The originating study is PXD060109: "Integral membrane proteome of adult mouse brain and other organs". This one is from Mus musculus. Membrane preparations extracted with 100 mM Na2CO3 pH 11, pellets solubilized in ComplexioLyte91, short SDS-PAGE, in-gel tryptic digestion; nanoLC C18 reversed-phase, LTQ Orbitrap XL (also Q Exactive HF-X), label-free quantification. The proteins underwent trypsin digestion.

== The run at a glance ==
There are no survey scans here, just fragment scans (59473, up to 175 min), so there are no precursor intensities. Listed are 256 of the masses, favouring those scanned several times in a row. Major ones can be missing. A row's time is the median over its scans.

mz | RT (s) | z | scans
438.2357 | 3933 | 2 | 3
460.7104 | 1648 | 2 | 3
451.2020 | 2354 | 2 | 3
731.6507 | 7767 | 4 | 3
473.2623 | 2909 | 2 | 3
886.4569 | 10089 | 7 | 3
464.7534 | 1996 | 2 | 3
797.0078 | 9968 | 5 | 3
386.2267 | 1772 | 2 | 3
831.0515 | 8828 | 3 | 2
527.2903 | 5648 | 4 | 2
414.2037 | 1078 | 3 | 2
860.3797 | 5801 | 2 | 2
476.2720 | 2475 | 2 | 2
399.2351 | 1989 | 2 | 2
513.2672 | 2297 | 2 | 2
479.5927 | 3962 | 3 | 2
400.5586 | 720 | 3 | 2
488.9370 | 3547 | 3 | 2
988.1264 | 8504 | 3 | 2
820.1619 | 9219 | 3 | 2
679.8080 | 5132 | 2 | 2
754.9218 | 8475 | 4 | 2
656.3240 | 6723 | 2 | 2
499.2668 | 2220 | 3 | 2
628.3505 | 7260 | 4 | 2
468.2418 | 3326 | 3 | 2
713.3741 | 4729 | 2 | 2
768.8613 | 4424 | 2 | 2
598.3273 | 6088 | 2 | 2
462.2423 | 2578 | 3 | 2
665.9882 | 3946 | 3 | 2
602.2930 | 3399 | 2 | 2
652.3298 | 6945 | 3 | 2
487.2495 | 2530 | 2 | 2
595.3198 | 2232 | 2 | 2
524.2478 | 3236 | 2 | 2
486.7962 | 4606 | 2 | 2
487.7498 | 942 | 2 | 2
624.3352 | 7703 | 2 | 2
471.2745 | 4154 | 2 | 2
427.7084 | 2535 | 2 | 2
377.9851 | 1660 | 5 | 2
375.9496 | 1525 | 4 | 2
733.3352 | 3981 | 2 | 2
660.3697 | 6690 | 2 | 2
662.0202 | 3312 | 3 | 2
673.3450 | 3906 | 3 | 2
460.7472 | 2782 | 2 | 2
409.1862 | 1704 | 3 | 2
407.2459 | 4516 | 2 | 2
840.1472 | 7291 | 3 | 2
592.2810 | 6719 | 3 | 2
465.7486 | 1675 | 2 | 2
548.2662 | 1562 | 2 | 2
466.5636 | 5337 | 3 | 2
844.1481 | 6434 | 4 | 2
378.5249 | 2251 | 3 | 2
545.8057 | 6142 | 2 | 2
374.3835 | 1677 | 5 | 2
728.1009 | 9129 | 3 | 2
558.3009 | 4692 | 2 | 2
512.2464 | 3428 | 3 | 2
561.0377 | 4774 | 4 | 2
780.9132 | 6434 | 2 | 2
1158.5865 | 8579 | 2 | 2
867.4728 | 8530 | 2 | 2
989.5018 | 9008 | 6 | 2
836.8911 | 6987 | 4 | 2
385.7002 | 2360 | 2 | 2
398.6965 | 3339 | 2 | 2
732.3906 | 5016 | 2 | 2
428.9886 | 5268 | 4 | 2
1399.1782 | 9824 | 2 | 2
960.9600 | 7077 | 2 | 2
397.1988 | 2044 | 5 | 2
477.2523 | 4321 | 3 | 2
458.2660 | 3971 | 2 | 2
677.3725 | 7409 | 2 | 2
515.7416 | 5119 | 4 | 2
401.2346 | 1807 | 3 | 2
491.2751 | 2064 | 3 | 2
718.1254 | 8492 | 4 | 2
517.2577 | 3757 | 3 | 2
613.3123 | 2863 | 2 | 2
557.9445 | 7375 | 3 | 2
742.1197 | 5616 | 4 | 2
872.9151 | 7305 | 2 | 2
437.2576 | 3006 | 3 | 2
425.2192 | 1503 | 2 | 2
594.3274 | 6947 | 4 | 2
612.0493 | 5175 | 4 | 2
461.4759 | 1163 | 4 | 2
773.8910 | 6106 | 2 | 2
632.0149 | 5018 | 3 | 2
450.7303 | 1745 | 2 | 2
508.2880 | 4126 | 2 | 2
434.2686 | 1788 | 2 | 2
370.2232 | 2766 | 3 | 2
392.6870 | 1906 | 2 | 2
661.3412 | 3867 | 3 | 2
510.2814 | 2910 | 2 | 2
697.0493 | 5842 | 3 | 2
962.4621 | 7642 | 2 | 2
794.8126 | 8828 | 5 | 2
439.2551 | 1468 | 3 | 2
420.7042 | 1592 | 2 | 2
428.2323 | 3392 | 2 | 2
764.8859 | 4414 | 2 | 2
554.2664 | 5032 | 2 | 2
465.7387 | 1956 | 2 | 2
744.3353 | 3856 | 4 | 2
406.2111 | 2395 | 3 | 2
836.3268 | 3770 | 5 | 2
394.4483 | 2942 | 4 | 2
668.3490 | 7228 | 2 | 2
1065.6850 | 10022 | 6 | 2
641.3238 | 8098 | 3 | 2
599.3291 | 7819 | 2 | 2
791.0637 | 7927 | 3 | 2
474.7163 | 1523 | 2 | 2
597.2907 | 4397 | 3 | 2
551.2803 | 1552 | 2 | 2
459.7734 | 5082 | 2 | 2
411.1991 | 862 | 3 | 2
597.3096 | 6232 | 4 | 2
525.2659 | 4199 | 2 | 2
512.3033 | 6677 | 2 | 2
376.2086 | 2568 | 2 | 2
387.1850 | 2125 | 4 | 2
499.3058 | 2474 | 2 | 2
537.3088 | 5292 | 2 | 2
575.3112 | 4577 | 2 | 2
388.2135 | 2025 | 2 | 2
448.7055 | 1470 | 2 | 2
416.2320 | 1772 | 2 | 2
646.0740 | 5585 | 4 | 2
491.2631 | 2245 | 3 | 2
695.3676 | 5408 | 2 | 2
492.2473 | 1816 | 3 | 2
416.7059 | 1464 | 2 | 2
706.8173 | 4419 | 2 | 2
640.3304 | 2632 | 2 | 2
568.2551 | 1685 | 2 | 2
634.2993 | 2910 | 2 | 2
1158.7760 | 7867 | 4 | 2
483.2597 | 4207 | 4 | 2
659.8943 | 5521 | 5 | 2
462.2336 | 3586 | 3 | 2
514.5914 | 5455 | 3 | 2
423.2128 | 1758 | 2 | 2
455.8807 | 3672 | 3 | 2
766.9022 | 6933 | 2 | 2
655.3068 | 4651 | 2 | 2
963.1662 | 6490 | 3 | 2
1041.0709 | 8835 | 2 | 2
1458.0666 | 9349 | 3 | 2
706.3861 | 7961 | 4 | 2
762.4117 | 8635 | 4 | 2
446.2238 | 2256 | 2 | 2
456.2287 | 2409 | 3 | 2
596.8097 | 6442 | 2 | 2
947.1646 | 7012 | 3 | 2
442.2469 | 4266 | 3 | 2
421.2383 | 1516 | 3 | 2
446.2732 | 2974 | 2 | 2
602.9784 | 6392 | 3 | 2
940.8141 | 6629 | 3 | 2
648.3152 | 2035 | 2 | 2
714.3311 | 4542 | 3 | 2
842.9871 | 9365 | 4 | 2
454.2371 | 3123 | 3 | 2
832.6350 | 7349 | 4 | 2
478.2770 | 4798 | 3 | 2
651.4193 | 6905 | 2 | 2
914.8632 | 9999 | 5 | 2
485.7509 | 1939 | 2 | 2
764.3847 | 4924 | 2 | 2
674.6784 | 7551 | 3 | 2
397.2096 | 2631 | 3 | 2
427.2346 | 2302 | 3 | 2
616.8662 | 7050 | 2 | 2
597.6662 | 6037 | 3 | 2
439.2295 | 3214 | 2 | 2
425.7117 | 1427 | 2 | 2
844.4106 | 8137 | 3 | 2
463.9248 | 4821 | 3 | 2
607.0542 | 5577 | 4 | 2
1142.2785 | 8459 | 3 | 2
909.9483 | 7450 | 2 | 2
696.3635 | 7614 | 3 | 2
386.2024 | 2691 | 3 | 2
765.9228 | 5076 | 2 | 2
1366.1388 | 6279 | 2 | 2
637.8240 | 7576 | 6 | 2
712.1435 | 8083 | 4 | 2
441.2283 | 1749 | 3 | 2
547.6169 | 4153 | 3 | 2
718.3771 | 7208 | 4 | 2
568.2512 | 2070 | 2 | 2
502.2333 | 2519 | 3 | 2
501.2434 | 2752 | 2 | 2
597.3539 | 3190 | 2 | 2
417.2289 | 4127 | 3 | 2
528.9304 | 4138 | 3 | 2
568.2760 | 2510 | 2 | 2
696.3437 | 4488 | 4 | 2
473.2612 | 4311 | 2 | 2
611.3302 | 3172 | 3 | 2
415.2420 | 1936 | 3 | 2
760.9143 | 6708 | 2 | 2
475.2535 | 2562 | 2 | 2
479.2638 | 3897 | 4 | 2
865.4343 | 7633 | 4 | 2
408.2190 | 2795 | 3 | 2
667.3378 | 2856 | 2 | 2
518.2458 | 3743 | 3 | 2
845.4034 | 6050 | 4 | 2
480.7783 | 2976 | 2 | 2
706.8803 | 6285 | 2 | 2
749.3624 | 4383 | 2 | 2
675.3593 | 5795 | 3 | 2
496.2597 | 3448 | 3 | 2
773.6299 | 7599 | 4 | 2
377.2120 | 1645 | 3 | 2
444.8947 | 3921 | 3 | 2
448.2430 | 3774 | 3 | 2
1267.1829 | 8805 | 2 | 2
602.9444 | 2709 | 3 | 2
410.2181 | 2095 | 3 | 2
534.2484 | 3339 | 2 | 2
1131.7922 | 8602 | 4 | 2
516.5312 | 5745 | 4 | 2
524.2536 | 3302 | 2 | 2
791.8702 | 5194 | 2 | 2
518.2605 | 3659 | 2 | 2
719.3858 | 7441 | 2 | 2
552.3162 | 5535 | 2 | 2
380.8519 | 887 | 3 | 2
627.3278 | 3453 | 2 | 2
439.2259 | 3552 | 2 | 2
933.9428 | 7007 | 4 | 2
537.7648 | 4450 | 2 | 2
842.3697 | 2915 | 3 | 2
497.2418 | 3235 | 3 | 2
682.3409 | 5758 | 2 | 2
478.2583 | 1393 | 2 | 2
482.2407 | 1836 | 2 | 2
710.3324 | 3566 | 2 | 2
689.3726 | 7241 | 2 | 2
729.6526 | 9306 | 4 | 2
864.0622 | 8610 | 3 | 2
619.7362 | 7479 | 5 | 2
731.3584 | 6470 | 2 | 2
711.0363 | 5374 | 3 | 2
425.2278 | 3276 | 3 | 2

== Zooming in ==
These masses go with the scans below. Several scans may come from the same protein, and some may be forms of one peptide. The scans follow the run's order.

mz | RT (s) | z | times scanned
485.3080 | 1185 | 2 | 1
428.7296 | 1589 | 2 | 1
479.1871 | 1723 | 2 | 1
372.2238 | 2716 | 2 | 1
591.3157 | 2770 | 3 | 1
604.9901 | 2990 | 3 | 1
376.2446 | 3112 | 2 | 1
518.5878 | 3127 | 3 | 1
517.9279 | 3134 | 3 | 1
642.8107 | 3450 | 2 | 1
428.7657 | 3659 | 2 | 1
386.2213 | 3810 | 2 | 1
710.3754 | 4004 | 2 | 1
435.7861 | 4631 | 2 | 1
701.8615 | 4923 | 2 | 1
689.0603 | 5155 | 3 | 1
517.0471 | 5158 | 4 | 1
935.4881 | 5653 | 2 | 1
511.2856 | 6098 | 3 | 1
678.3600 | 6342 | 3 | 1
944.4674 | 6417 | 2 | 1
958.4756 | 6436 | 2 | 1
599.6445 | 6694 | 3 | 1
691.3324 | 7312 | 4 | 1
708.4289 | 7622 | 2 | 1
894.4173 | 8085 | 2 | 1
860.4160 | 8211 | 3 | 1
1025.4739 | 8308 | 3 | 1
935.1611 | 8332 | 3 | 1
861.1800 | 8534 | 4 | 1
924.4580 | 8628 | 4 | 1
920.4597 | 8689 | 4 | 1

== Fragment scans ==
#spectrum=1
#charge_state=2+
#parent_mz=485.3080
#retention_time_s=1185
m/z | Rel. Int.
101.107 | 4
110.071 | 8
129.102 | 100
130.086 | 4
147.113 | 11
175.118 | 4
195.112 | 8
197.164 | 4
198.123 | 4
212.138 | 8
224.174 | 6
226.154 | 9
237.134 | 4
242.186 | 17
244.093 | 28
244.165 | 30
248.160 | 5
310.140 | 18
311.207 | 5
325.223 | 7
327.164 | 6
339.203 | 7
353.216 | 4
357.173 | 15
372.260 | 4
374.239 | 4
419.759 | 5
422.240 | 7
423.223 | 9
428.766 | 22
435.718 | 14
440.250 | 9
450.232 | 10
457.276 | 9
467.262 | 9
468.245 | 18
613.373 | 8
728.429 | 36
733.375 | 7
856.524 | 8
Proposed peptide: IKDQLKPK
Certainty: confident
Fragment annotation: 147.113: y1 | 244.165: y2 | 372.260: y3 | 728.429: y6 | 856.524: y7 | 428.766: y7++ | 242.186: b2 | 129.102: y1-H2O | 130.086: y1-NH3 | 226.154: y2-H2O | 419.759: y7-H2O++ | 224.174: b2-H2O | 339.203: b3-H2O | 467.262: b4-H2O | 468.245: b4-NH3 | 101.107: imm K

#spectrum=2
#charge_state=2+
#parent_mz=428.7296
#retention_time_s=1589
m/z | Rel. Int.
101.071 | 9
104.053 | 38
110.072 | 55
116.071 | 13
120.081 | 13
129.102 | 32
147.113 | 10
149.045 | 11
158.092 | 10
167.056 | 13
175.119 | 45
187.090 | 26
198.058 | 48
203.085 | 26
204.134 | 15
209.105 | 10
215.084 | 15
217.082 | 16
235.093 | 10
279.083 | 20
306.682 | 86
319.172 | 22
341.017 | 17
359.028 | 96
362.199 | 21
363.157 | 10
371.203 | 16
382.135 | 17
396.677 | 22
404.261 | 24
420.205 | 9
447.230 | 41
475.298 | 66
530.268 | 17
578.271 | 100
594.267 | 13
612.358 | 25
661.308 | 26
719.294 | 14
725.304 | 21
Proposed peptide: ANQLPEGK
Certainty: probable
Fragment annotation: 147.113: y1 | 204.134: y2 | 129.102: y1-H2O | 158.092: a2 | 101.071: imm Q
Probable second peptide in the scan: MM(ox)MQSGR/2 at m/z 428.68, with 175.119: y1 | 279.083: b2 | 319.172: y3 | 447.230: y4 | 578.271: y5 | 725.304: y6

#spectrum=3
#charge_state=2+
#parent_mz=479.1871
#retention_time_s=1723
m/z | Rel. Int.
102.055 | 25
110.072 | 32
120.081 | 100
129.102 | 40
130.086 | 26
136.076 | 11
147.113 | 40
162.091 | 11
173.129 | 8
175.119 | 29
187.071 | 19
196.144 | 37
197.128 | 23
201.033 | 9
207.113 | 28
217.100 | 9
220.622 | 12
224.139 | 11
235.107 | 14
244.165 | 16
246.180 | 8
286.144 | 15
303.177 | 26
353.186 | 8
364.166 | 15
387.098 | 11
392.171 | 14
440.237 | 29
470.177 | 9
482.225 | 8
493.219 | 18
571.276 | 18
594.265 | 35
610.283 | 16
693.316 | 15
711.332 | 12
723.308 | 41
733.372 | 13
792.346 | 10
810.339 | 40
Proposed peptide: C(pyrocam)GGEMHQR
Certainty: likely
Fragment annotation: 175.119: y1 | 303.177: y2 | 440.237: y3 | 571.276: y4 | 286.144: y4++ | 201.033: b2 | 387.098: b4 | 470.177: prec-H2O++ | 102.055: imm E | 110.072: imm H

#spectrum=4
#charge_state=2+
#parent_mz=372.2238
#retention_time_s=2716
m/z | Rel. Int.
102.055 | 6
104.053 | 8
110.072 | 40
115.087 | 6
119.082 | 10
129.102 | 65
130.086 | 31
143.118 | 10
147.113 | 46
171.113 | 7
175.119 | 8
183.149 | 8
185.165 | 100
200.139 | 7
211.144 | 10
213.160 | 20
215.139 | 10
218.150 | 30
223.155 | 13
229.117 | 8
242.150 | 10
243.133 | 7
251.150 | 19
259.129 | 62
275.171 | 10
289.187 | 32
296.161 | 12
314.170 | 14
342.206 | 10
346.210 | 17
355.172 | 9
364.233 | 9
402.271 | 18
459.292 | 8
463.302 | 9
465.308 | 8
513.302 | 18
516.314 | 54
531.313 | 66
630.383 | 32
Proposed peptide: GGLGLAGAK
Certainty: confident
Fragment annotation: 147.113: y1 | 218.150: y2 | 275.171: y3 | 346.210: y4 | 459.292: y5 | 516.314: y6 | 129.102: y1-H2O | 130.086: y1-NH3 | 200.139: a3 | 242.150: int GLA

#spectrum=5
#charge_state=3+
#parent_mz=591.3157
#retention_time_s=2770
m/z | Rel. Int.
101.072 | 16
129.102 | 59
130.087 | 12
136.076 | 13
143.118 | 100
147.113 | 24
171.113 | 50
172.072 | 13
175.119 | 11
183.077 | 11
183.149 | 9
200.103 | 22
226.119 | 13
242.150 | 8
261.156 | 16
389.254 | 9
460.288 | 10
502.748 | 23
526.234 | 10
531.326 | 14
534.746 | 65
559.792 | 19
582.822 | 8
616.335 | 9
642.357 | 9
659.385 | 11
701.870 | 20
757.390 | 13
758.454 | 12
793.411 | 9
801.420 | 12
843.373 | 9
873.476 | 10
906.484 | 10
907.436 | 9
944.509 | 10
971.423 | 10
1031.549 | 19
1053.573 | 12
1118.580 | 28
Proposed peptide: AVAQGNLSSADVQAAKNK
Certainty: confident
Fragment annotation: 147.113: y1 | 261.156: y2 | 389.254: y3 | 460.288: y4 | 531.326: y5 | 659.385: y6 | 758.454: y7 | 873.476: y8 | 944.509: y9 | 1031.549: y10 | 1118.580: y11 | 559.792: y11++ | 616.335: y12++ | 701.870: y14++ | 801.420: y16++ | 171.113: b2 | 242.150: b3 | 129.102: y1-H2O | 130.087: y1-NH3 | 642.357: y6-NH3 | 757.390: y15-NH3++ | 143.118: a2 | 172.072: int GN | 200.103: int AQ | 101.072: imm Q

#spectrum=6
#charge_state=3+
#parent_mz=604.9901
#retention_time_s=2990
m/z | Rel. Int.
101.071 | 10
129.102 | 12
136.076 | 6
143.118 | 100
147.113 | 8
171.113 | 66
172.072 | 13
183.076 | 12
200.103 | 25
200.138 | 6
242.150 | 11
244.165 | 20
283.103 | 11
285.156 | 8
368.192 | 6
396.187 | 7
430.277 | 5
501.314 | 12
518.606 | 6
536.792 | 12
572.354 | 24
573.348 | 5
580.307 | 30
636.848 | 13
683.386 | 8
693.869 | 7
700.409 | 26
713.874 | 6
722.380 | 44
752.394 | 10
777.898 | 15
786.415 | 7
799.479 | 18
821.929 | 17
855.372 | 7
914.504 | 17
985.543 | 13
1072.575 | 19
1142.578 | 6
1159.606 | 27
Proposed peptide: AVQKQADSADKRPAE(me)GK
Certainty: unlikely
Competing matches: AVQKQADSADKR(me)PAEGK (unlikely); AVQKQADSADK(me)RPAEGK (unlikely)
Fragment annotation (top candidate): 147.113: y1 | 799.479: y7 | 914.504: y8 | 985.543: y9 | 1072.575: y10 | 536.792: y10++ | 821.929: y15++ | 171.113: b2 | 1142.578: b11 | 129.102: y1-H2O | 143.118: a2 | 200.103: int QA | 101.071: imm Q

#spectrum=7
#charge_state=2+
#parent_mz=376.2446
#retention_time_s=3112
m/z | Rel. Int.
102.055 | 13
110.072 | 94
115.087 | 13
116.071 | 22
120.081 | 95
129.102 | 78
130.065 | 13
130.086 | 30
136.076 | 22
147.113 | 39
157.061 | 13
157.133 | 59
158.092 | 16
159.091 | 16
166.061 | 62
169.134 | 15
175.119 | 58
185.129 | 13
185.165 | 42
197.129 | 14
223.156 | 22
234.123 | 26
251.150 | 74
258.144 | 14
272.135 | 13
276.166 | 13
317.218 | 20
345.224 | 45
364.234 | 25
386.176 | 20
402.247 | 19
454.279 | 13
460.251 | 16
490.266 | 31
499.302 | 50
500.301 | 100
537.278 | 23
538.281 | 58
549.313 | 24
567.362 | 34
Proposed peptide: AILHLGK
Certainty: probable
Fragment annotation: 147.113: y1 | 317.218: y3 | 454.279: y4 | 567.362: y5 | 185.129: b2 | 129.102: y1-H2O | 130.086: y1-NH3 | 157.133: a2 | 364.234: int ILH | 110.072: imm H

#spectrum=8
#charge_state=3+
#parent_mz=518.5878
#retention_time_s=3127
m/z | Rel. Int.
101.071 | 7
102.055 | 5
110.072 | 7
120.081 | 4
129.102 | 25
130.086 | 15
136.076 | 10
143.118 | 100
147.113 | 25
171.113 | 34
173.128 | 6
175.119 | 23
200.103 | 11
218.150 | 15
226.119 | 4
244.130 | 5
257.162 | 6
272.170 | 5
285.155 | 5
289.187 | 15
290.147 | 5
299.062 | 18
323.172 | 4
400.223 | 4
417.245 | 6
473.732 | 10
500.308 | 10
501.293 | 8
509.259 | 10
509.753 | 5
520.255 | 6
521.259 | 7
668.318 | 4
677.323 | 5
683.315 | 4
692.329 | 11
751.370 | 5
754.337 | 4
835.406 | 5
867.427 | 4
Proposed peptide: AVAQGNLSSADVQAAK and an aluminium ion in place of three protons (+23.958 Da), position not fixed by the fragments
Certainty: possible
Fragment annotation: 147.113: y1 | 218.150: y2 | 289.187: y3 | 417.245: y4 | 692.329: y14++ | 171.113: b2 | 129.102: y1-H2O | 130.086: y1-NH3 | 400.223: y4-NH3 | 683.315: y14-H2O++ | 143.118: a2 | 200.103: int AQ | 285.155: int GNL | 101.071: imm Q

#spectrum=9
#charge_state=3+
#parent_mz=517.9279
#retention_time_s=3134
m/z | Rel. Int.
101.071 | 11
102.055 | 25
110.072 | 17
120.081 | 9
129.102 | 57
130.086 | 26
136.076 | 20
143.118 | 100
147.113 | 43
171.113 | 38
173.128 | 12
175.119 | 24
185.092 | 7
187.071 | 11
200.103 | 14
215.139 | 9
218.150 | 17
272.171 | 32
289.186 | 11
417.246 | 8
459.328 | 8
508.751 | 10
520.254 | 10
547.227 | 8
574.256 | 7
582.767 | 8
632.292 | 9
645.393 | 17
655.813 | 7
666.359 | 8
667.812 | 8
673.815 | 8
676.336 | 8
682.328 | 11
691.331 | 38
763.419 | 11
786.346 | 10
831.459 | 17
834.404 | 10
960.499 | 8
Proposed peptide: AVAQGNLSSADVQAAK with a sodium ion in place of a proton (+21.982 Da); the site is not settled
Certainty: possible
Fragment annotation: 147.113: y1 | 218.150: y2 | 289.186: y3 | 417.246: y4 | 655.813: y13++ | 691.331: y14++ | 171.113: b2 | 129.102: y1-H2O | 130.086: y1-NH3 | 682.328: y14-H2O++ | 143.118: a2 | 200.103: int AQ | 101.071: imm Q

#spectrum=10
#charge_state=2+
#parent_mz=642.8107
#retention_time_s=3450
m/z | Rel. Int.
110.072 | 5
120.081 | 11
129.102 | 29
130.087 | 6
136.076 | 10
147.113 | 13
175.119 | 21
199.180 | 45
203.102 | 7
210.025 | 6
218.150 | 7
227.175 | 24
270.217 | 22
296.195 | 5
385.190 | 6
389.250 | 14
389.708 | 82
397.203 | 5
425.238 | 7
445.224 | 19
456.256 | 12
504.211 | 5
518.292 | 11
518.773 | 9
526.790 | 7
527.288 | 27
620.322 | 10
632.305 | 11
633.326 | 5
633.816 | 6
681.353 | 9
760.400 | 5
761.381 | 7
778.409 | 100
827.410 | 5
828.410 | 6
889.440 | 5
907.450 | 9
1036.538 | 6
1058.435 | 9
Proposed peptide: LLC(triox)EPYENKK
Certainty: probable
Fragment annotation: 147.113: y1 | 389.250: y3 | 518.292: y4 | 681.353: y5 | 778.409: y6 | 389.708: y6++ | 907.450: y7 | 1058.435: y8 | 227.175: b2 | 129.102: y1-H2O | 130.087: y1-NH3 | 760.400: y6-H2O | 761.381: y6-NH3 | 889.440: y7-H2O | 445.224: y7-H2O++ | 199.180: a2 | 504.211: int PYEN | 632.305: int PYENK | 136.076: imm Y

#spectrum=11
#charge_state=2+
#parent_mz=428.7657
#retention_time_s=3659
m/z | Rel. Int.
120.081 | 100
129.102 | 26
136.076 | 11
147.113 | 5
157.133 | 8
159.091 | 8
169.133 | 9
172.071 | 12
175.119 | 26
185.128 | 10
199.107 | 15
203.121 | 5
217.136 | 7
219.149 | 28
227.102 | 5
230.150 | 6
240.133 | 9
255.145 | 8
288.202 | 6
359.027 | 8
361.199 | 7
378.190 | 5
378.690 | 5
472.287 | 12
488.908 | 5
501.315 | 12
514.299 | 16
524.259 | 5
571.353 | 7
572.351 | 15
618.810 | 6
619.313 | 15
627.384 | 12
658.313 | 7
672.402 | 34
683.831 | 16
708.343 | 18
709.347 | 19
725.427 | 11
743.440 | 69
Proposed peptide: TKLEPIR
Certainty: probable
Fragment annotation: 175.119: y1 | 288.202: y2 | 514.299: y4 | 627.384: y5 | 230.150: b2

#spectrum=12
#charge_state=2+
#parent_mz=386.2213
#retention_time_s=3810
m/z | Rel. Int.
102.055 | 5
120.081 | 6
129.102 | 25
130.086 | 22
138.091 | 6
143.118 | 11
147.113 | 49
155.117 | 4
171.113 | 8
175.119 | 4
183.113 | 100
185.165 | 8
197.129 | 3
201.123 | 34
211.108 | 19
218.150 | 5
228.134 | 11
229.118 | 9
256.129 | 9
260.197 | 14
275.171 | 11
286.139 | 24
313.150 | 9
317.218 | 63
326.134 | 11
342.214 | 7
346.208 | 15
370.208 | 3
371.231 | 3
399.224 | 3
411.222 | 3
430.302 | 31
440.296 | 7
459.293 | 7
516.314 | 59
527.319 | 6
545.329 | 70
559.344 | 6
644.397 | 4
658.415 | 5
Compared with scan 4, this peptide measures about 28.00 Da heavier. Recurring here: scan 4's y1, y2, y3, y4, y5 and y6.
Proposed peptide: (fo)-GGLGLAGAK
Certainty: probable
Fragment annotation: 147.113: y1 | 218.150: y2 | 275.171: y3 | 346.208: y4 | 459.293: y5 | 516.314: y6 | 256.129: b3 | 313.150: b4 | 129.102: y1-H2O | 130.086: y1-NH3 | 201.123: y2-NH3 | 228.134: a3

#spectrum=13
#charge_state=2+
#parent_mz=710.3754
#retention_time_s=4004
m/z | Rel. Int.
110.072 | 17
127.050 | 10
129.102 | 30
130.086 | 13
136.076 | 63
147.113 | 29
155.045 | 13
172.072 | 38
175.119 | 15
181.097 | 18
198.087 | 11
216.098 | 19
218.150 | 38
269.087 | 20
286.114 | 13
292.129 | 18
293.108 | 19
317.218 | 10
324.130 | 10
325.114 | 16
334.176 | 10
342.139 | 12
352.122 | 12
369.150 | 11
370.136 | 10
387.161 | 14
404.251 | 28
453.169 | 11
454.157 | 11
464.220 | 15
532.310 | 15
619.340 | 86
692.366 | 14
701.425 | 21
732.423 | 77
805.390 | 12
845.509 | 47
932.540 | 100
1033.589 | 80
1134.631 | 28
Proposed peptide: GNNTTSLLSQSVAK
Certainty: confident
Fragment annotation: 147.113: y1 | 218.150: y2 | 317.218: y3 | 404.251: y4 | 532.310: y5 | 619.340: y6 | 732.423: y7 | 845.509: y8 | 932.540: y9 | 1033.589: y10 | 1134.631: y11 | 172.072: b2 | 286.114: b3 | 387.161: b4 | 129.102: y1-H2O | 130.086: y1-NH3 | 155.045: b2-NH3 | 269.087: b3-NH3 | 369.150: b4-H2O | 370.136: b4-NH3 | 198.087: int NT-H2O | 216.098: int NT

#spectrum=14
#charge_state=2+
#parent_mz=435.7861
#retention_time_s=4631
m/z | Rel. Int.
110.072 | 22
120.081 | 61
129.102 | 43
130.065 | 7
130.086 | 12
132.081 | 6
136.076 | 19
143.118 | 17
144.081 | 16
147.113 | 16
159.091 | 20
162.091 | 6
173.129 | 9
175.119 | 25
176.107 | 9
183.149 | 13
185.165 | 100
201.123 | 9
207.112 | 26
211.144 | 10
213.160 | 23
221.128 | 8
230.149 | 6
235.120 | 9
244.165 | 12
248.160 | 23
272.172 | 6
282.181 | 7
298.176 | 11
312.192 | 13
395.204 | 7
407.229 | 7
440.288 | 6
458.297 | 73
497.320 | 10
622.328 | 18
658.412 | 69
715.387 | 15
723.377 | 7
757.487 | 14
Proposed peptide: LVSLPITK
Certainty: confident
Fragment annotation: 147.113: y1 | 248.160: y2 | 458.297: y4 | 658.412: y6 | 757.487: y7 | 213.160: b2 | 129.102: y1-H2O | 130.086: y1-NH3 | 230.149: y2-H2O | 440.288: y4-H2O | 282.181: b3-H2O | 185.165: a2 | 173.129: int SL-CO | 183.149: int LP-CO | 201.123: int SL | 211.144: int LP | 298.176: int SLP | 312.192: int PIT

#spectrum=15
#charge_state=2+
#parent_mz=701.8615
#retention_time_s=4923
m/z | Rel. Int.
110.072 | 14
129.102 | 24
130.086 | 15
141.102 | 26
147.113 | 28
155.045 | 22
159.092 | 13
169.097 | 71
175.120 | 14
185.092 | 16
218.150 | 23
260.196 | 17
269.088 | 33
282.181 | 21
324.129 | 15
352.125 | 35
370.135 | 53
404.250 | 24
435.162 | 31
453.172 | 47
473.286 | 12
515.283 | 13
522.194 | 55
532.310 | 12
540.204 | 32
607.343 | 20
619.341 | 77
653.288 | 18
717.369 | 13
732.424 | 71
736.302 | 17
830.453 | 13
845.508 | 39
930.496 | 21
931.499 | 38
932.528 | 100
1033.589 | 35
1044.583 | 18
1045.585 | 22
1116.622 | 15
Compared with scan 13, this peptide measures about 17.03 Da lighter. Shared peaks include that scan's y1, y2, y4, y5, y6, y7, y8 and y10. Shifted by that mass: scan 13's b2 to 155.045, b3 to 269.088, b4 to 370.135.
Proposed peptide: GN(-nh3)NTTSLLSQSVAK
Certainty: possible
Competing matches: GNN(-nh3)TTSLLSQSVAK (unlikely)
Fragment annotation (top candidate): 147.113: y1 | 218.150: y2 | 404.250: y4 | 532.310: y5 | 619.341: y6 | 732.424: y7 | 845.508: y8 | 1033.589: y10 | 155.045: b2 | 269.088: b3 | 370.135: b4 | 129.102: y1-H2O | 130.086: y1-NH3 | 515.283: y5-NH3 | 1116.622: y11-H2O | 352.125: b4-H2O | 453.172: b5-H2O | 540.204: b6-H2O | 653.288: b7-H2O

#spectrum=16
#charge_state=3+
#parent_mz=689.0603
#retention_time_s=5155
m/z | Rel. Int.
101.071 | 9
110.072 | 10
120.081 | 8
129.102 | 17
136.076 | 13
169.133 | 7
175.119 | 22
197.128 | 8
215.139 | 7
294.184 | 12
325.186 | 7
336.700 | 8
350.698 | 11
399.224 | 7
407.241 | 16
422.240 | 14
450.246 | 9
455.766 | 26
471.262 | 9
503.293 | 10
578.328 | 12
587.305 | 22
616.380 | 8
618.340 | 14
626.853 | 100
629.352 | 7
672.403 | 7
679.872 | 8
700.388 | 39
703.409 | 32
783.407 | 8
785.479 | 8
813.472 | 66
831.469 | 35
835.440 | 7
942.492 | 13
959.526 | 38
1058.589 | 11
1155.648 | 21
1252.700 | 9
Proposed peptide: AIHQHLLPPVQQSLNTLR
Certainty: confident
Fragment annotation: 175.119: y1 | 503.293: y4 | 616.380: y5 | 703.409: y6 | 831.469: y7 | 959.526: y8 | 1058.589: y9 | 1155.648: y10 | 578.328: y10++ | 1252.700: y11 | 626.853: y11++ | 450.246: b4 | 587.305: b5 | 700.388: b6 | 350.698: b6++ | 813.472: b7 | 407.241: b7++ | 455.766: b8++ | 942.492: y8-NH3 | 471.262: y8-H2O++ | 618.340: y11-NH3++ | 785.479: a7 | 169.133: int PV-CO | 197.128: int PV | 215.139: int TL | 325.186: int PVQ | 422.240: int PPVQ | 101.071: imm Q | 110.072: imm H

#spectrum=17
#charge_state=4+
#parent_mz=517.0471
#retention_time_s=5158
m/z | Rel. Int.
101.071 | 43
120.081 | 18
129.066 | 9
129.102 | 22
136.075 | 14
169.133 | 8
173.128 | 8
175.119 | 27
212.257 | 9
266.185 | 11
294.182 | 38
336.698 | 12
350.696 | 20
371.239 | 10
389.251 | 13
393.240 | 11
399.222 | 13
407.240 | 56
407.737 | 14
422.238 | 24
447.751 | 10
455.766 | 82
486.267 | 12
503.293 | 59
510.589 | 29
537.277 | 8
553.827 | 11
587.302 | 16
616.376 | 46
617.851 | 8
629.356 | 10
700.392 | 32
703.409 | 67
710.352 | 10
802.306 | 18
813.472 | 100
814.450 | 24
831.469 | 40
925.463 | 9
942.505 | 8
Same neutral mass as scan 16, in a different charge state and at about the same time. Shared peaks include that scan's b7, b7++, b8++, y1, y4, y5, y6 and y7.
Proposed peptide: AIHQHLLPPVQQSLNTLR
Certainty: confident
Fragment annotation: 175.119: y1 | 389.251: y3 | 503.293: y4 | 616.376: y5 | 703.409: y6 | 831.469: y7 | 587.302: b5 | 700.392: b6 | 350.696: b6++ | 813.472: b7 | 407.240: b7++ | 455.766: b8++ | 553.827: b10++ | 617.851: b11++ | 371.239: y3-H2O | 486.267: y4-NH3 | 942.505: y8-NH3 | 294.182: int PPV | 422.238: int PPVQ | 101.071: imm Q

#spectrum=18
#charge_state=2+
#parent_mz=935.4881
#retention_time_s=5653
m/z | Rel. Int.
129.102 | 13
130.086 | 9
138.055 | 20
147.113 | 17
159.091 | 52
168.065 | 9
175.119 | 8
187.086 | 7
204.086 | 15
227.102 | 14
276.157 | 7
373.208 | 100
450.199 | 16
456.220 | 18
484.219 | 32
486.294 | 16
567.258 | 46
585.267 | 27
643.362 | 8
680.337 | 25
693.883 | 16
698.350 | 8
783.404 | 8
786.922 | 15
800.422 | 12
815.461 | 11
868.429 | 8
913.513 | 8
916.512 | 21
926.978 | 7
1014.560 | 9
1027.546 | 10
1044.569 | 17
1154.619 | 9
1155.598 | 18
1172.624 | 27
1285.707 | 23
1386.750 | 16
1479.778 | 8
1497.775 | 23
Proposed peptide: (pyro)-QSVWTLQQTSNKLPEK
Certainty: confident
Fragment annotation: 147.113: y1 | 276.157: y2 | 373.208: y3 | 486.294: y4 | 815.461: y7 | 916.512: y8 | 1044.569: y9 | 1172.624: y10 | 1285.707: y11 | 643.362: y11++ | 1386.750: y12 | 693.883: y12++ | 786.922: y13++ | 484.219: b4 | 585.267: b5 | 698.350: b6 | 1497.775: b13 | 129.102: y1-H2O | 130.086: y1-NH3 | 1027.546: y9-NH3 | 1154.619: y10-H2O | 1155.598: y10-NH3 | 567.258: b5-H2O | 680.337: b6-H2O | 926.978: prec-NH3++ | 227.102: int PE | 159.091: imm W

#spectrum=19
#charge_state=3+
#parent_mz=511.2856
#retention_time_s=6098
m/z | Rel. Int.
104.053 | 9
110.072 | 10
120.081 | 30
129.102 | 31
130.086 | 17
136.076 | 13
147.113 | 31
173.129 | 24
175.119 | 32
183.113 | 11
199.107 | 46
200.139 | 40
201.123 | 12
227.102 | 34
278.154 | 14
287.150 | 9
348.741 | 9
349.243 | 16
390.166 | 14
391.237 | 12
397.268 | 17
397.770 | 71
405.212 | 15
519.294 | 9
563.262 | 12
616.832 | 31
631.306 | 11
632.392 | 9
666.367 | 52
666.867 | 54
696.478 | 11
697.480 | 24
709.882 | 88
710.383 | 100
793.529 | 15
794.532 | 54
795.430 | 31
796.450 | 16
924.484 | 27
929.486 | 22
Proposed peptide: LSVFRPGVLLC(cam)DR
Certainty: confident
Fragment annotation: 175.119: y1 | 563.262: y4 | 929.486: y8 | 616.832: y10++ | 666.367: y11++ | 709.882: y12++ | 201.123: b2 | 183.113: b2-H2O | 173.129: a2 | 120.081: imm F | 666.867: y11++ isotope | 710.383: y12++ isotope

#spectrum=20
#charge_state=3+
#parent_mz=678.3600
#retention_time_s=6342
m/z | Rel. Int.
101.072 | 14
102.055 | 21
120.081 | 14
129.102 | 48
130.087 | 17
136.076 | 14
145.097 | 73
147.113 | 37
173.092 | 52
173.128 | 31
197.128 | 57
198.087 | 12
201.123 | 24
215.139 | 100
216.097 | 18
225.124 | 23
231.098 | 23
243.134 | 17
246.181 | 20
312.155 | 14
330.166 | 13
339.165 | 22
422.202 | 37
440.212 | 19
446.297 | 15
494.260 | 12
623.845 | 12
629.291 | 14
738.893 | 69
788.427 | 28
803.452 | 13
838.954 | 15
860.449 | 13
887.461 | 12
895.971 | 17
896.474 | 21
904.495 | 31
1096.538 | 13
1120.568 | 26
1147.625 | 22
Proposed peptide: ELNTVTEVDKTDLESLVK
Certainty: confident
Fragment annotation: 147.113: y1 | 246.181: y2 | 446.297: y4 | 803.452: y7 | 904.495: y8 | 1147.625: y10 | 623.845: y11++ | 738.893: y13++ | 788.427: y14++ | 838.954: y15++ | 895.971: y16++ | 243.134: b2 | 129.102: y1-H2O | 130.087: y1-NH3 | 225.124: b2-H2O | 339.165: b3-H2O | 440.212: b4-H2O | 102.055: a1 | 215.139: a2 | 173.128: int TV-CO | 198.087: int NT-H2O | 201.123: int TV | 216.097: int NT | 231.098: int TE | 312.155: int VTE-H2O | 330.166: int VTE | 896.474: y16++ isotope

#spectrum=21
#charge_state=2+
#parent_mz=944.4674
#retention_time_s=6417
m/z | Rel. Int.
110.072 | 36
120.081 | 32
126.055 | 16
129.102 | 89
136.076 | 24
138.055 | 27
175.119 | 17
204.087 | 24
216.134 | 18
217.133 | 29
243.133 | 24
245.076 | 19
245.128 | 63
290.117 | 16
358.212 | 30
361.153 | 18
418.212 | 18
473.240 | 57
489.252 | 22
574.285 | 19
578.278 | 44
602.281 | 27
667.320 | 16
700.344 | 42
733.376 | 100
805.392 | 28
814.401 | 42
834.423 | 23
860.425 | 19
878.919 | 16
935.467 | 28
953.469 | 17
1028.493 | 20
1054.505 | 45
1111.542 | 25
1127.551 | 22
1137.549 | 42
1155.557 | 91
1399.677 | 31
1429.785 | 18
Proposed peptide: KSMAASGNLGHTPFLDEL
Certainty: confident
Fragment annotation: 733.376: y6 | 834.423: y7 | 1028.493: y9 | 216.134: b2 | 418.212: b4 | 489.252: b5 | 860.425: b9 | 1054.505: b11 | 1155.557: b12 | 578.278: b12++ | 1399.677: b14 | 700.344: b14++ | 814.401: b16++ | 878.919: b17++ | 243.133: y2-H2O | 953.469: y8-H2O | 1137.549: b12-H2O | 805.392: b16-H2O++ | 935.467: prec-H2O++ | 217.133: int PF-CO | 245.076: int DE | 245.128: int PF | 290.117: int SMA | 358.212: int PFL | 361.153: int SMAA | 473.240: int PFLD | 602.281: int PFLDE | 110.072: imm H | 120.081: imm F

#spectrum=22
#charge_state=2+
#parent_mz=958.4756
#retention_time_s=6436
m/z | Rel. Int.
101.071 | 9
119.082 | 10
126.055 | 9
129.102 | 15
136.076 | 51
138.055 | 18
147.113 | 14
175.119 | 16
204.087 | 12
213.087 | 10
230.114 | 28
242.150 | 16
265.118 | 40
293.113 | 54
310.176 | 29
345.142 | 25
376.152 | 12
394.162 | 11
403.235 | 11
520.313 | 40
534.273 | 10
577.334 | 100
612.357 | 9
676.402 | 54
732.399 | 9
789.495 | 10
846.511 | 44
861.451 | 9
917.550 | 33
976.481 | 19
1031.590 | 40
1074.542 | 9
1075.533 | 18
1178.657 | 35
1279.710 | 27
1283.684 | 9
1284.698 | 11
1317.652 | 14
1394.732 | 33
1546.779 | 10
Proposed peptide: YETQDTFNAGIVGPLYK
Certainty: confident
Fragment annotation: 147.113: y1 | 310.176: y2 | 520.313: y4 | 577.334: y5 | 676.402: y6 | 789.495: y7 | 846.511: y8 | 917.550: y9 | 1031.590: y10 | 1178.657: y11 | 1279.710: y12 | 1394.732: y13 | 293.113: b2 | 394.162: b3 | 129.102: y1-H2O | 376.152: b3-H2O | 265.118: a2 | 230.114: int TQ | 242.150: int AGI | 345.142: int TQD | 101.071: imm Q | 136.076: imm Y

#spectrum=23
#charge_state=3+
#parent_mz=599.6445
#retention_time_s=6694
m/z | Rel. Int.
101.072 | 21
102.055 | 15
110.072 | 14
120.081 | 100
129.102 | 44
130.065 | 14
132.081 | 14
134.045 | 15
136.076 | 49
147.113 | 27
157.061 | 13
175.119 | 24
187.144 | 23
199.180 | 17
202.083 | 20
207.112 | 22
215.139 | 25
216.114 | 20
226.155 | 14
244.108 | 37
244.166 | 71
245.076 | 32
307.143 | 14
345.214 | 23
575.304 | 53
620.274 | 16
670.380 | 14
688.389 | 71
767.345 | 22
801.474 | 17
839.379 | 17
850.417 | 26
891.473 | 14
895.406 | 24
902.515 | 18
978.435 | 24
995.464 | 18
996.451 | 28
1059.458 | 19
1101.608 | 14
Proposed peptide: SNFRDFQTLLTETPK
Certainty: confident
Fragment annotation: 147.113: y1 | 244.166: y2 | 345.214: y3 | 575.304: y5 | 688.389: y6 | 801.474: y7 | 902.515: y8 | 202.083: b2 | 620.274: b5 | 767.345: b6 | 895.406: b7 | 996.451: b8 | 129.102: y1-H2O | 226.155: y2-H2O | 670.380: y6-H2O | 978.435: b8-H2O | 187.144: int TL-CO | 215.139: int TL | 101.072: imm Q | 102.055: imm E | 120.081: imm F

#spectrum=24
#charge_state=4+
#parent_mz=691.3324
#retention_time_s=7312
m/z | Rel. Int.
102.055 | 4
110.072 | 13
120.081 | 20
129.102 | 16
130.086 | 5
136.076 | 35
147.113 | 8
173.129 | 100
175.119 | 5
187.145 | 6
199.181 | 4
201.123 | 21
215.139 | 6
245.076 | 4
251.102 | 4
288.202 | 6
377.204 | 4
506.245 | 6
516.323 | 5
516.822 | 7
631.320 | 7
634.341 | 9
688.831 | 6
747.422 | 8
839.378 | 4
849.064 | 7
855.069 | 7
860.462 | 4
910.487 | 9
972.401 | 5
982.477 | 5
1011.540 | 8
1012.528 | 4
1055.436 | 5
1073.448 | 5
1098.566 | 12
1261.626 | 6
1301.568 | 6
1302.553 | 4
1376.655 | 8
Proposed peptide: SLEDFAHSGIDTIDYSTYLKETEK
Certainty: probable
Fragment annotation: 147.113: y1 | 377.204: y3 | 506.245: y4 | 634.341: y5 | 747.422: y6 | 910.487: y7 | 1011.540: y8 | 1098.566: y9 | 1261.626: y10 | 631.320: y10++ | 1376.655: y11 | 688.831: y11++ | 201.123: b2 | 129.102: y1-H2O | 130.086: y1-NH3 | 173.129: a2 | 187.145: int TI-CO | 215.139: int TI | 245.076: int ED | 251.102: int YS | 102.055: imm E | 110.072: imm H | 120.081: imm F | 136.076: imm Y

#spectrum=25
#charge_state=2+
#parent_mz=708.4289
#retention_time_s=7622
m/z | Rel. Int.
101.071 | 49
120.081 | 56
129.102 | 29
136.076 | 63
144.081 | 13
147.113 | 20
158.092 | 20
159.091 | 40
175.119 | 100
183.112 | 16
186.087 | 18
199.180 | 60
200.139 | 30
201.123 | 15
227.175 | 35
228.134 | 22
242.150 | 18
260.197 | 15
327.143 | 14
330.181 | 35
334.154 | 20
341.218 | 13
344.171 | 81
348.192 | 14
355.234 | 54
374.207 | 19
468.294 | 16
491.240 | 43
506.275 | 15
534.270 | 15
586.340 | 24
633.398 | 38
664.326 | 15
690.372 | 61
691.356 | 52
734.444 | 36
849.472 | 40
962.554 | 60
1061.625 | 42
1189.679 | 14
Proposed peptide: LLQVLDTPYLLK
Certainty: confident
Fragment annotation: 147.113: y1 | 260.197: y2 | 633.398: y5 | 734.444: y6 | 849.472: y7 | 962.554: y8 | 1061.625: y9 | 1189.679: y10 | 227.175: b2 | 355.234: b3 | 129.102: y1-H2O | 586.340: y10-H2O++ | 199.180: a2 | 341.218: int LQV | 374.207: int PYL | 101.071: imm Q | 136.076: imm Y

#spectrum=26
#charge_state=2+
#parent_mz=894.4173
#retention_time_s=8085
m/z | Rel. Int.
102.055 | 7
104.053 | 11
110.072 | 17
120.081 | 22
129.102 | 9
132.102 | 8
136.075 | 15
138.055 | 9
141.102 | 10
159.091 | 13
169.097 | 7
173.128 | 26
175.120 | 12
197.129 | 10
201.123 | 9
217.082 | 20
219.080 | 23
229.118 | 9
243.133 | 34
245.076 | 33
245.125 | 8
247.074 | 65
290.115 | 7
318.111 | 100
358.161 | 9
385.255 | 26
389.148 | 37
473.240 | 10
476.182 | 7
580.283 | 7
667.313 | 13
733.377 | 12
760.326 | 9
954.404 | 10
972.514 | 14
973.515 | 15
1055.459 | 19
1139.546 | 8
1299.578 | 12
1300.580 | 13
Against scan 21, this peptide measures about 100.10 Da lighter. Recurring here: that scan's y6. Moved by the same mass: that scan's b4 to 318.111 (b3 here), b5 to 389.148 (b4 here), b9 to 760.326 (b8 here), b11 to 954.404 (b10 here), b12 to 1055.459 (b11 here).
Proposed peptide: (fo)-SMAASGNLGHTPFLDEL
Certainty: probable
Fragment annotation: 132.102: y1 | 733.377: y6 | 247.074: b2 | 318.111: b3 | 389.148: b4 | 476.182: b5 | 760.326: b8 | 954.404: b10 | 1055.459: b11 | 1299.578: b13 | 243.133: y2-H2O | 358.161: y3-H2O | 219.080: a2 | 290.115: a3 | 201.123: int LD-CO | 217.082: int DE-CO | 229.118: int LD | 245.076: int DE | 473.240: int PFLD | 102.055: imm E | 104.053: imm M | 110.072: imm H | 120.081: imm F | 1300.580: b13 isotope

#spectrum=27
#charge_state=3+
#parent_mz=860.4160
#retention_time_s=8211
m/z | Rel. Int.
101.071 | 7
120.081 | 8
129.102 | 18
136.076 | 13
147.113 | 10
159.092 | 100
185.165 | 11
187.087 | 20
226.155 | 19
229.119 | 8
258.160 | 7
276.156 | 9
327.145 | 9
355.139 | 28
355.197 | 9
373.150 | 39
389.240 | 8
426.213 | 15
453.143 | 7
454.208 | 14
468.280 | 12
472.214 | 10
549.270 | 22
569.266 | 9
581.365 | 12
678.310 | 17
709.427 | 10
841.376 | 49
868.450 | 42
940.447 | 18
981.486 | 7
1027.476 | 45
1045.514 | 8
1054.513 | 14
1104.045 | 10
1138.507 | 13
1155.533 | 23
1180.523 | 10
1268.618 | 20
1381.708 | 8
Proposed peptide: EGWVEQDPKEILQSVYEC(cam)IEK
Certainty: confident
Fragment annotation: 147.113: y1 | 276.156: y2 | 389.240: y3 | 549.270: y4 | 678.310: y5 | 841.376: y6 | 940.447: y7 | 1027.476: y8 | 1155.533: y9 | 1268.618: y10 | 1381.708: y11 | 868.450: y14++ | 1054.513: y17++ | 1104.045: y18++ | 373.150: b3 | 472.214: b4 | 129.102: y1-H2O | 1138.507: y9-NH3 | 569.266: y9-H2O++ | 981.486: y16-NH3++ | 1045.514: y17-H2O++ | 355.139: b3-H2O | 454.208: b4-H2O | 1180.523: b10-H2O | 226.155: int PK | 229.119: int VE | 355.197: int PKE | 453.143: int YEC(cam) | 468.280: int PKEI | 581.365: int PKEIL | 709.427: int PKEILQ | 101.071: imm Q | 136.076: imm Y | 159.092: imm W

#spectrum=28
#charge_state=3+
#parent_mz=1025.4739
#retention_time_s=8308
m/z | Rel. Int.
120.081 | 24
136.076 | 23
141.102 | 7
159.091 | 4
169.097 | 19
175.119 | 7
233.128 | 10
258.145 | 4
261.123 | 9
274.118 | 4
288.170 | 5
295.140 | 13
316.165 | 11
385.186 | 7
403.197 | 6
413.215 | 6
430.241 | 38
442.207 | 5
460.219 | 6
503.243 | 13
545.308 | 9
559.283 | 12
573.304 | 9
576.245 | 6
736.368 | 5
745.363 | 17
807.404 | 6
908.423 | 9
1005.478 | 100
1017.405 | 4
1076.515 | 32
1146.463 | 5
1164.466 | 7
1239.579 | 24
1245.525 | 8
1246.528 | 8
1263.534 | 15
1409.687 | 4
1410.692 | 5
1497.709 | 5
Proposed peptide: EVGTSYGC(cam)YFVPAFSGLYAPYWEPSAR
Certainty: probable
Fragment annotation: 175.119: y1 | 430.241: y4 | 559.283: y5 | 745.363: y6 | 908.423: y7 | 1005.478: y8 | 503.243: y8++ | 1076.515: y9 | 1239.579: y10 | 1409.687: y12 | 1017.405: b9 | 1164.466: b10 | 1263.534: b11 | 316.165: y3-NH3 | 413.215: y4-NH3 | 1146.463: b10-H2O | 1245.525: b11-H2O | 258.145: a3 | 141.102: int PA-CO | 169.097: int PA | 233.128: int PY-CO | 261.123: int PY | 403.197: int PAFS | 460.219: int PAFSG | 573.304: int PAFSGL | 576.245: int PYWE | 120.081: imm F | 136.076: imm Y | 159.091: imm W | 1246.528: b11-H2O isotope | 1410.692: y12 isotope

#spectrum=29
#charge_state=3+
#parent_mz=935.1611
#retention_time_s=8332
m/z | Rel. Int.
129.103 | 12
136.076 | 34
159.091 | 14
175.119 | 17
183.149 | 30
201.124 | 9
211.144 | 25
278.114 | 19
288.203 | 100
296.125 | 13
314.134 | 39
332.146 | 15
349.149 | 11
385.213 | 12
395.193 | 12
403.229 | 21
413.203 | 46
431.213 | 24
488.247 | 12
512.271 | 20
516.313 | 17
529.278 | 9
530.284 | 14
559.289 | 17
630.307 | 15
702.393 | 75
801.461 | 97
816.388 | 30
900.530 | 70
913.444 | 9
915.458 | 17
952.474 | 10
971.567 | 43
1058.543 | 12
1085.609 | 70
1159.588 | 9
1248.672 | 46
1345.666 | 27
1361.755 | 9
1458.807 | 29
Proposed peptide: ETTVVWDKVTGEPLYNAVVWLDLR
Certainty: confident
Fragment annotation: 175.119: y1 | 288.203: y2 | 403.229: y3 | 516.313: y4 | 702.393: y5 | 801.461: y6 | 900.530: y7 | 971.567: y8 | 1085.609: y9 | 1248.672: y10 | 1361.755: y11 | 1458.807: y12 | 332.146: b3 | 431.213: b4 | 530.284: b5 | 1058.543: b9 | 1159.588: b10 | 1345.666: b12 | 952.474: b17++ | 314.134: b3-H2O | 413.203: b4-H2O | 512.271: b5-H2O | 183.149: int PL-CO | 201.124: int TV | 211.144: int PL | 278.114: int YN | 349.149: int YNA | 488.247: int PLYN | 529.278: int VWDK | 559.289: int PLYNA | 136.076: imm Y | 159.091: imm W

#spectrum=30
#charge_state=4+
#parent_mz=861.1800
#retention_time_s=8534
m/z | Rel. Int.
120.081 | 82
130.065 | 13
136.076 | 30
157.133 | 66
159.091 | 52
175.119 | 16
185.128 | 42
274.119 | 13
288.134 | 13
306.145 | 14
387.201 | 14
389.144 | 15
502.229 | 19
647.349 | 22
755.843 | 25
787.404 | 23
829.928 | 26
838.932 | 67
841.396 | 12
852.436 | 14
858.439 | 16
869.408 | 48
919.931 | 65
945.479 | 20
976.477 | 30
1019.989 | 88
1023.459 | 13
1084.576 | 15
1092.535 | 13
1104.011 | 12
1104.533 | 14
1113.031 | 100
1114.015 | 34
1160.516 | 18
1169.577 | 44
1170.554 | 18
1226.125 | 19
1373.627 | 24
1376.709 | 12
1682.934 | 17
Proposed peptide: ALFGTIDSWLIWSLTGGIHGGVHC(cam)TDVTNASR
Certainty: probable
Fragment annotation: 175.119: y1 | 647.349: y6 | 1023.459: y9 | 1160.516: y10 | 1373.627: y13 | 755.843: y14++ | 869.408: y17++ | 919.931: y18++ | 976.477: y19++ | 1019.989: y20++ | 1113.031: y21++ | 1169.577: y22++ | 1226.125: y23++ | 185.128: b2 | 1104.011: y21-H2O++ | 1104.533: y21-NH3++ | 787.404: b8-H2O | 157.133: a2 | 274.119: int SW | 288.134: int FGT-H2O | 306.145: int FGT | 387.201: int SWL | 389.144: int DSW | 502.229: int IDSW | 120.081: imm F | 159.091: imm W

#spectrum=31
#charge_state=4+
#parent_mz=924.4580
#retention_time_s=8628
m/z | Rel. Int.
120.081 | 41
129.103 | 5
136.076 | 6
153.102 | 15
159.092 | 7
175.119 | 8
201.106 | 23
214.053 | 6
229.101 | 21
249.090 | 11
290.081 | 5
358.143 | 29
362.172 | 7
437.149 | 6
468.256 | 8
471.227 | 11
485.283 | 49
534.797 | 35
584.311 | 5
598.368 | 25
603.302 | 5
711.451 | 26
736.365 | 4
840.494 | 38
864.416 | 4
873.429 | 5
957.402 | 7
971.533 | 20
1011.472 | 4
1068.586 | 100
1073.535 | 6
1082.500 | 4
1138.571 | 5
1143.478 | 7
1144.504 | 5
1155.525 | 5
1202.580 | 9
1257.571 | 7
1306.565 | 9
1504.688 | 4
Proposed peptide: TM(ox)LFNIHSLEWDKELC(cam)EFFGIPMEILPNVR
Certainty: confident
Fragment annotation: 175.119: y1 | 485.283: y4 | 598.368: y5 | 711.451: y6 | 840.494: y7 | 971.533: y8 | 1068.586: y9 | 534.797: y9++ | 249.090: b2 | 362.172: b3 | 736.365: b6 | 873.429: b7 | 1073.535: b9 | 1202.580: b10 | 1155.525: b18++ | 1257.571: b20++ | 468.256: y4-NH3 | 201.106: int PM-CO | 229.101: int PM | 290.081: int C(cam)E | 358.143: int PME | 437.149: int C(cam)EF | 471.227: int IPME | 584.311: int PMEIL | 120.081: imm F | 159.092: imm W

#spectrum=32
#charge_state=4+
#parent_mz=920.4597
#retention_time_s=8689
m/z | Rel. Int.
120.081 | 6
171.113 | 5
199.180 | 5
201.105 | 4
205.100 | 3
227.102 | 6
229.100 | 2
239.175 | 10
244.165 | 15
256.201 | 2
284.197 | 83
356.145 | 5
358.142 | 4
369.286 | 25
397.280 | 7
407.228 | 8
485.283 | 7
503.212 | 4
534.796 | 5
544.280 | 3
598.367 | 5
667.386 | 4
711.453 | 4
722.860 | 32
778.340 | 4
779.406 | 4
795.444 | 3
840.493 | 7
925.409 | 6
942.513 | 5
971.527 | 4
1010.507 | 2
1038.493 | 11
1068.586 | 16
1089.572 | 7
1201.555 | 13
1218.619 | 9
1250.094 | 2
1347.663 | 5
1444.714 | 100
Relative to scan 31, this peptide measures about 15.99 Da lighter. Shared peaks include scan 31's y4, y5, y6, y7, y8, y9 and y9++.
Proposed peptide: TMLFNIHSLEWDKELC(cam)EFFGIPMEILPNVR
Certainty: possible
Fragment annotation: 485.283: y4 | 598.367: y5 | 711.453: y6 | 840.493: y7 | 971.527: y8 | 1068.586: y9 | 534.796: y9++ | 205.100: a2 | 120.081: imm F
Probable second peptide in the scan: LGLIPEEFFQFLYPK/2 at m/z 921.00, with 171.113: b2 | 244.165: y2 | 284.197: b3 | 397.280: b4 | 407.228: y3 | 795.444: y6 | 942.513: y7 | 1089.572: y8 | 1218.619: y9 | 1347.663: y10 | 1444.714: y11

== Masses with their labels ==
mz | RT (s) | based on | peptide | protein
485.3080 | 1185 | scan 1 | IKDQLKPK | Prom1
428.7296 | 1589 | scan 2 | ANQLPEGK | Prom1
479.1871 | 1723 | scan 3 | C(pyrocam)GGEMHQR (uncertain) | Prom1, if the peptide is right
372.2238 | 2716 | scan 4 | GGLGLAGAK | Uqcrc2
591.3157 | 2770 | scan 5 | AVAQGNLSSADVQAAKNK | Uqcrc2
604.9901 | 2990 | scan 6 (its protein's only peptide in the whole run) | AVQKQADSADKRPAE(me)GK (only a guess) | Triobp, if the peptide is right (rests on one peptide)
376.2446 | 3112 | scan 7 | AILHLGK | Htatip2
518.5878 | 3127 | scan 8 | AVAQGNLSSADVQAAK with an aluminium ion in place of three protons (+23.958 Da) (unlocalised) (only a guess) | Uqcrc2, if the peptide is right
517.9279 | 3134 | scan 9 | AVAQGNLSSADVQAAK + a sodium ion in place of a proton (+21.982 Da) (site open) (only a guess) | Uqcrc2, if the peptide is right
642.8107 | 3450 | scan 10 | LLC(triox)EPYENKK | Prom1
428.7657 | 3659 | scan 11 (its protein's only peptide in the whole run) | TKLEPIR | Albfm1 (rests on one peptide)
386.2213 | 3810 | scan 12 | (fo)-GGLGLAGAK | Uqcrc2
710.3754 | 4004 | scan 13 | GNNTTSLLSQSVAK | Uqcrc2
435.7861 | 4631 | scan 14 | LVSLPITK | Bombesin receptor-activated protein C6orf89 homolog (Q99KU6)
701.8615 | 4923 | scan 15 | GN(-nh3)NTTSLLSQSVAK (uncertain) | Uqcrc2, if the peptide is right
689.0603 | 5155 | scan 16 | AIHQHLLPPVQQSLNTLR | Prom1
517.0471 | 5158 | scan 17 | AIHQHLLPPVQQSLNTLR | Prom1
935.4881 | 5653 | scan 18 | (pyro)-QSVWTLQQTSNKLPEK | Prom1
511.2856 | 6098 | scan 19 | LSVFRPGVLLC(cam)DR | Htatip2
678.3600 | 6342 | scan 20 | ELNTVTEVDKTDLESLVK | Prom1
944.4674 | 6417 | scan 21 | KSMAASGNLGHTPFLDEL | Uqcrc2
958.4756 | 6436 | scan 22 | YETQDTFNAGIVGPLYK | Prom1
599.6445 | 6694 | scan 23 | SNFRDFQTLLTETPK | Prom1
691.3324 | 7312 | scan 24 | SLEDFAHSGIDTIDYSTYLKETEK | Prom1
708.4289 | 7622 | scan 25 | LLQVLDTPYLLK | Prom1
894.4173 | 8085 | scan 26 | (fo)-SMAASGNLGHTPFLDEL | Uqcrc2
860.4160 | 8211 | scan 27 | EGWVEQDPKEILQSVYEC(cam)IEK | Gk
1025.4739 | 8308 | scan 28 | EVGTSYGC(cam)YFVPAFSGLYAPYWEPSAR | Gk (or a close relative)
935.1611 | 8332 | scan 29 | ETTVVWDKVTGEPLYNAVVWLDLR | Gk
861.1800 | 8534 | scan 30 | ALFGTIDSWLIWSLTGGIHGGVHC(cam)TDVTNASR | Gk
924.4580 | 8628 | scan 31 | TM(ox)LFNIHSLEWDKELC(cam)EFFGIPMEILPNVR | Gk
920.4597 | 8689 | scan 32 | TMLFNIHSLEWDKELC(cam)EFFGIPMEILPNVR (uncertain) | Gk, if the peptide is right

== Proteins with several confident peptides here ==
- Scans 1, 2, 10, 16, 17, 18, 20, 22, 23, 24 and 25: 10 peptides of Prominin-1 (Prom1, O54990). These scans cover residues 41-57, 197-211, 242-249, 342-359, 515-536, 619-642, 660-667 and 681-714 of its 867 residues. Scan 3 may belong here too.
- Scans 4, 5, 12, 13, 21 and 26: 5 peptides of Cytochrome b-c1 complex subunit 2, mitochondrial (Uqcrc2, Q9DB77). These scans cover residues 242-250, 302-315, 360-377 and 436-453 of its 453 residues. Scans 8, 9 and 15 may belong here too.
- Scans 7 and 19: 2 peptides of Protein HTATIP2 (Htatip2, Q9Z2G9). These scans cover residues 162-174 and 229-235 of its 242 residues.
- Scans 27, 28, 29, 30 and 31: 5 peptides of Glycerol kinase (Gk, Q64516). These scans cover residues 50-70, 95-118, 173-234 and 357-383 of its 559 residues. 1 of the peptides could also come from a close relative. Scan 32 may belong here too.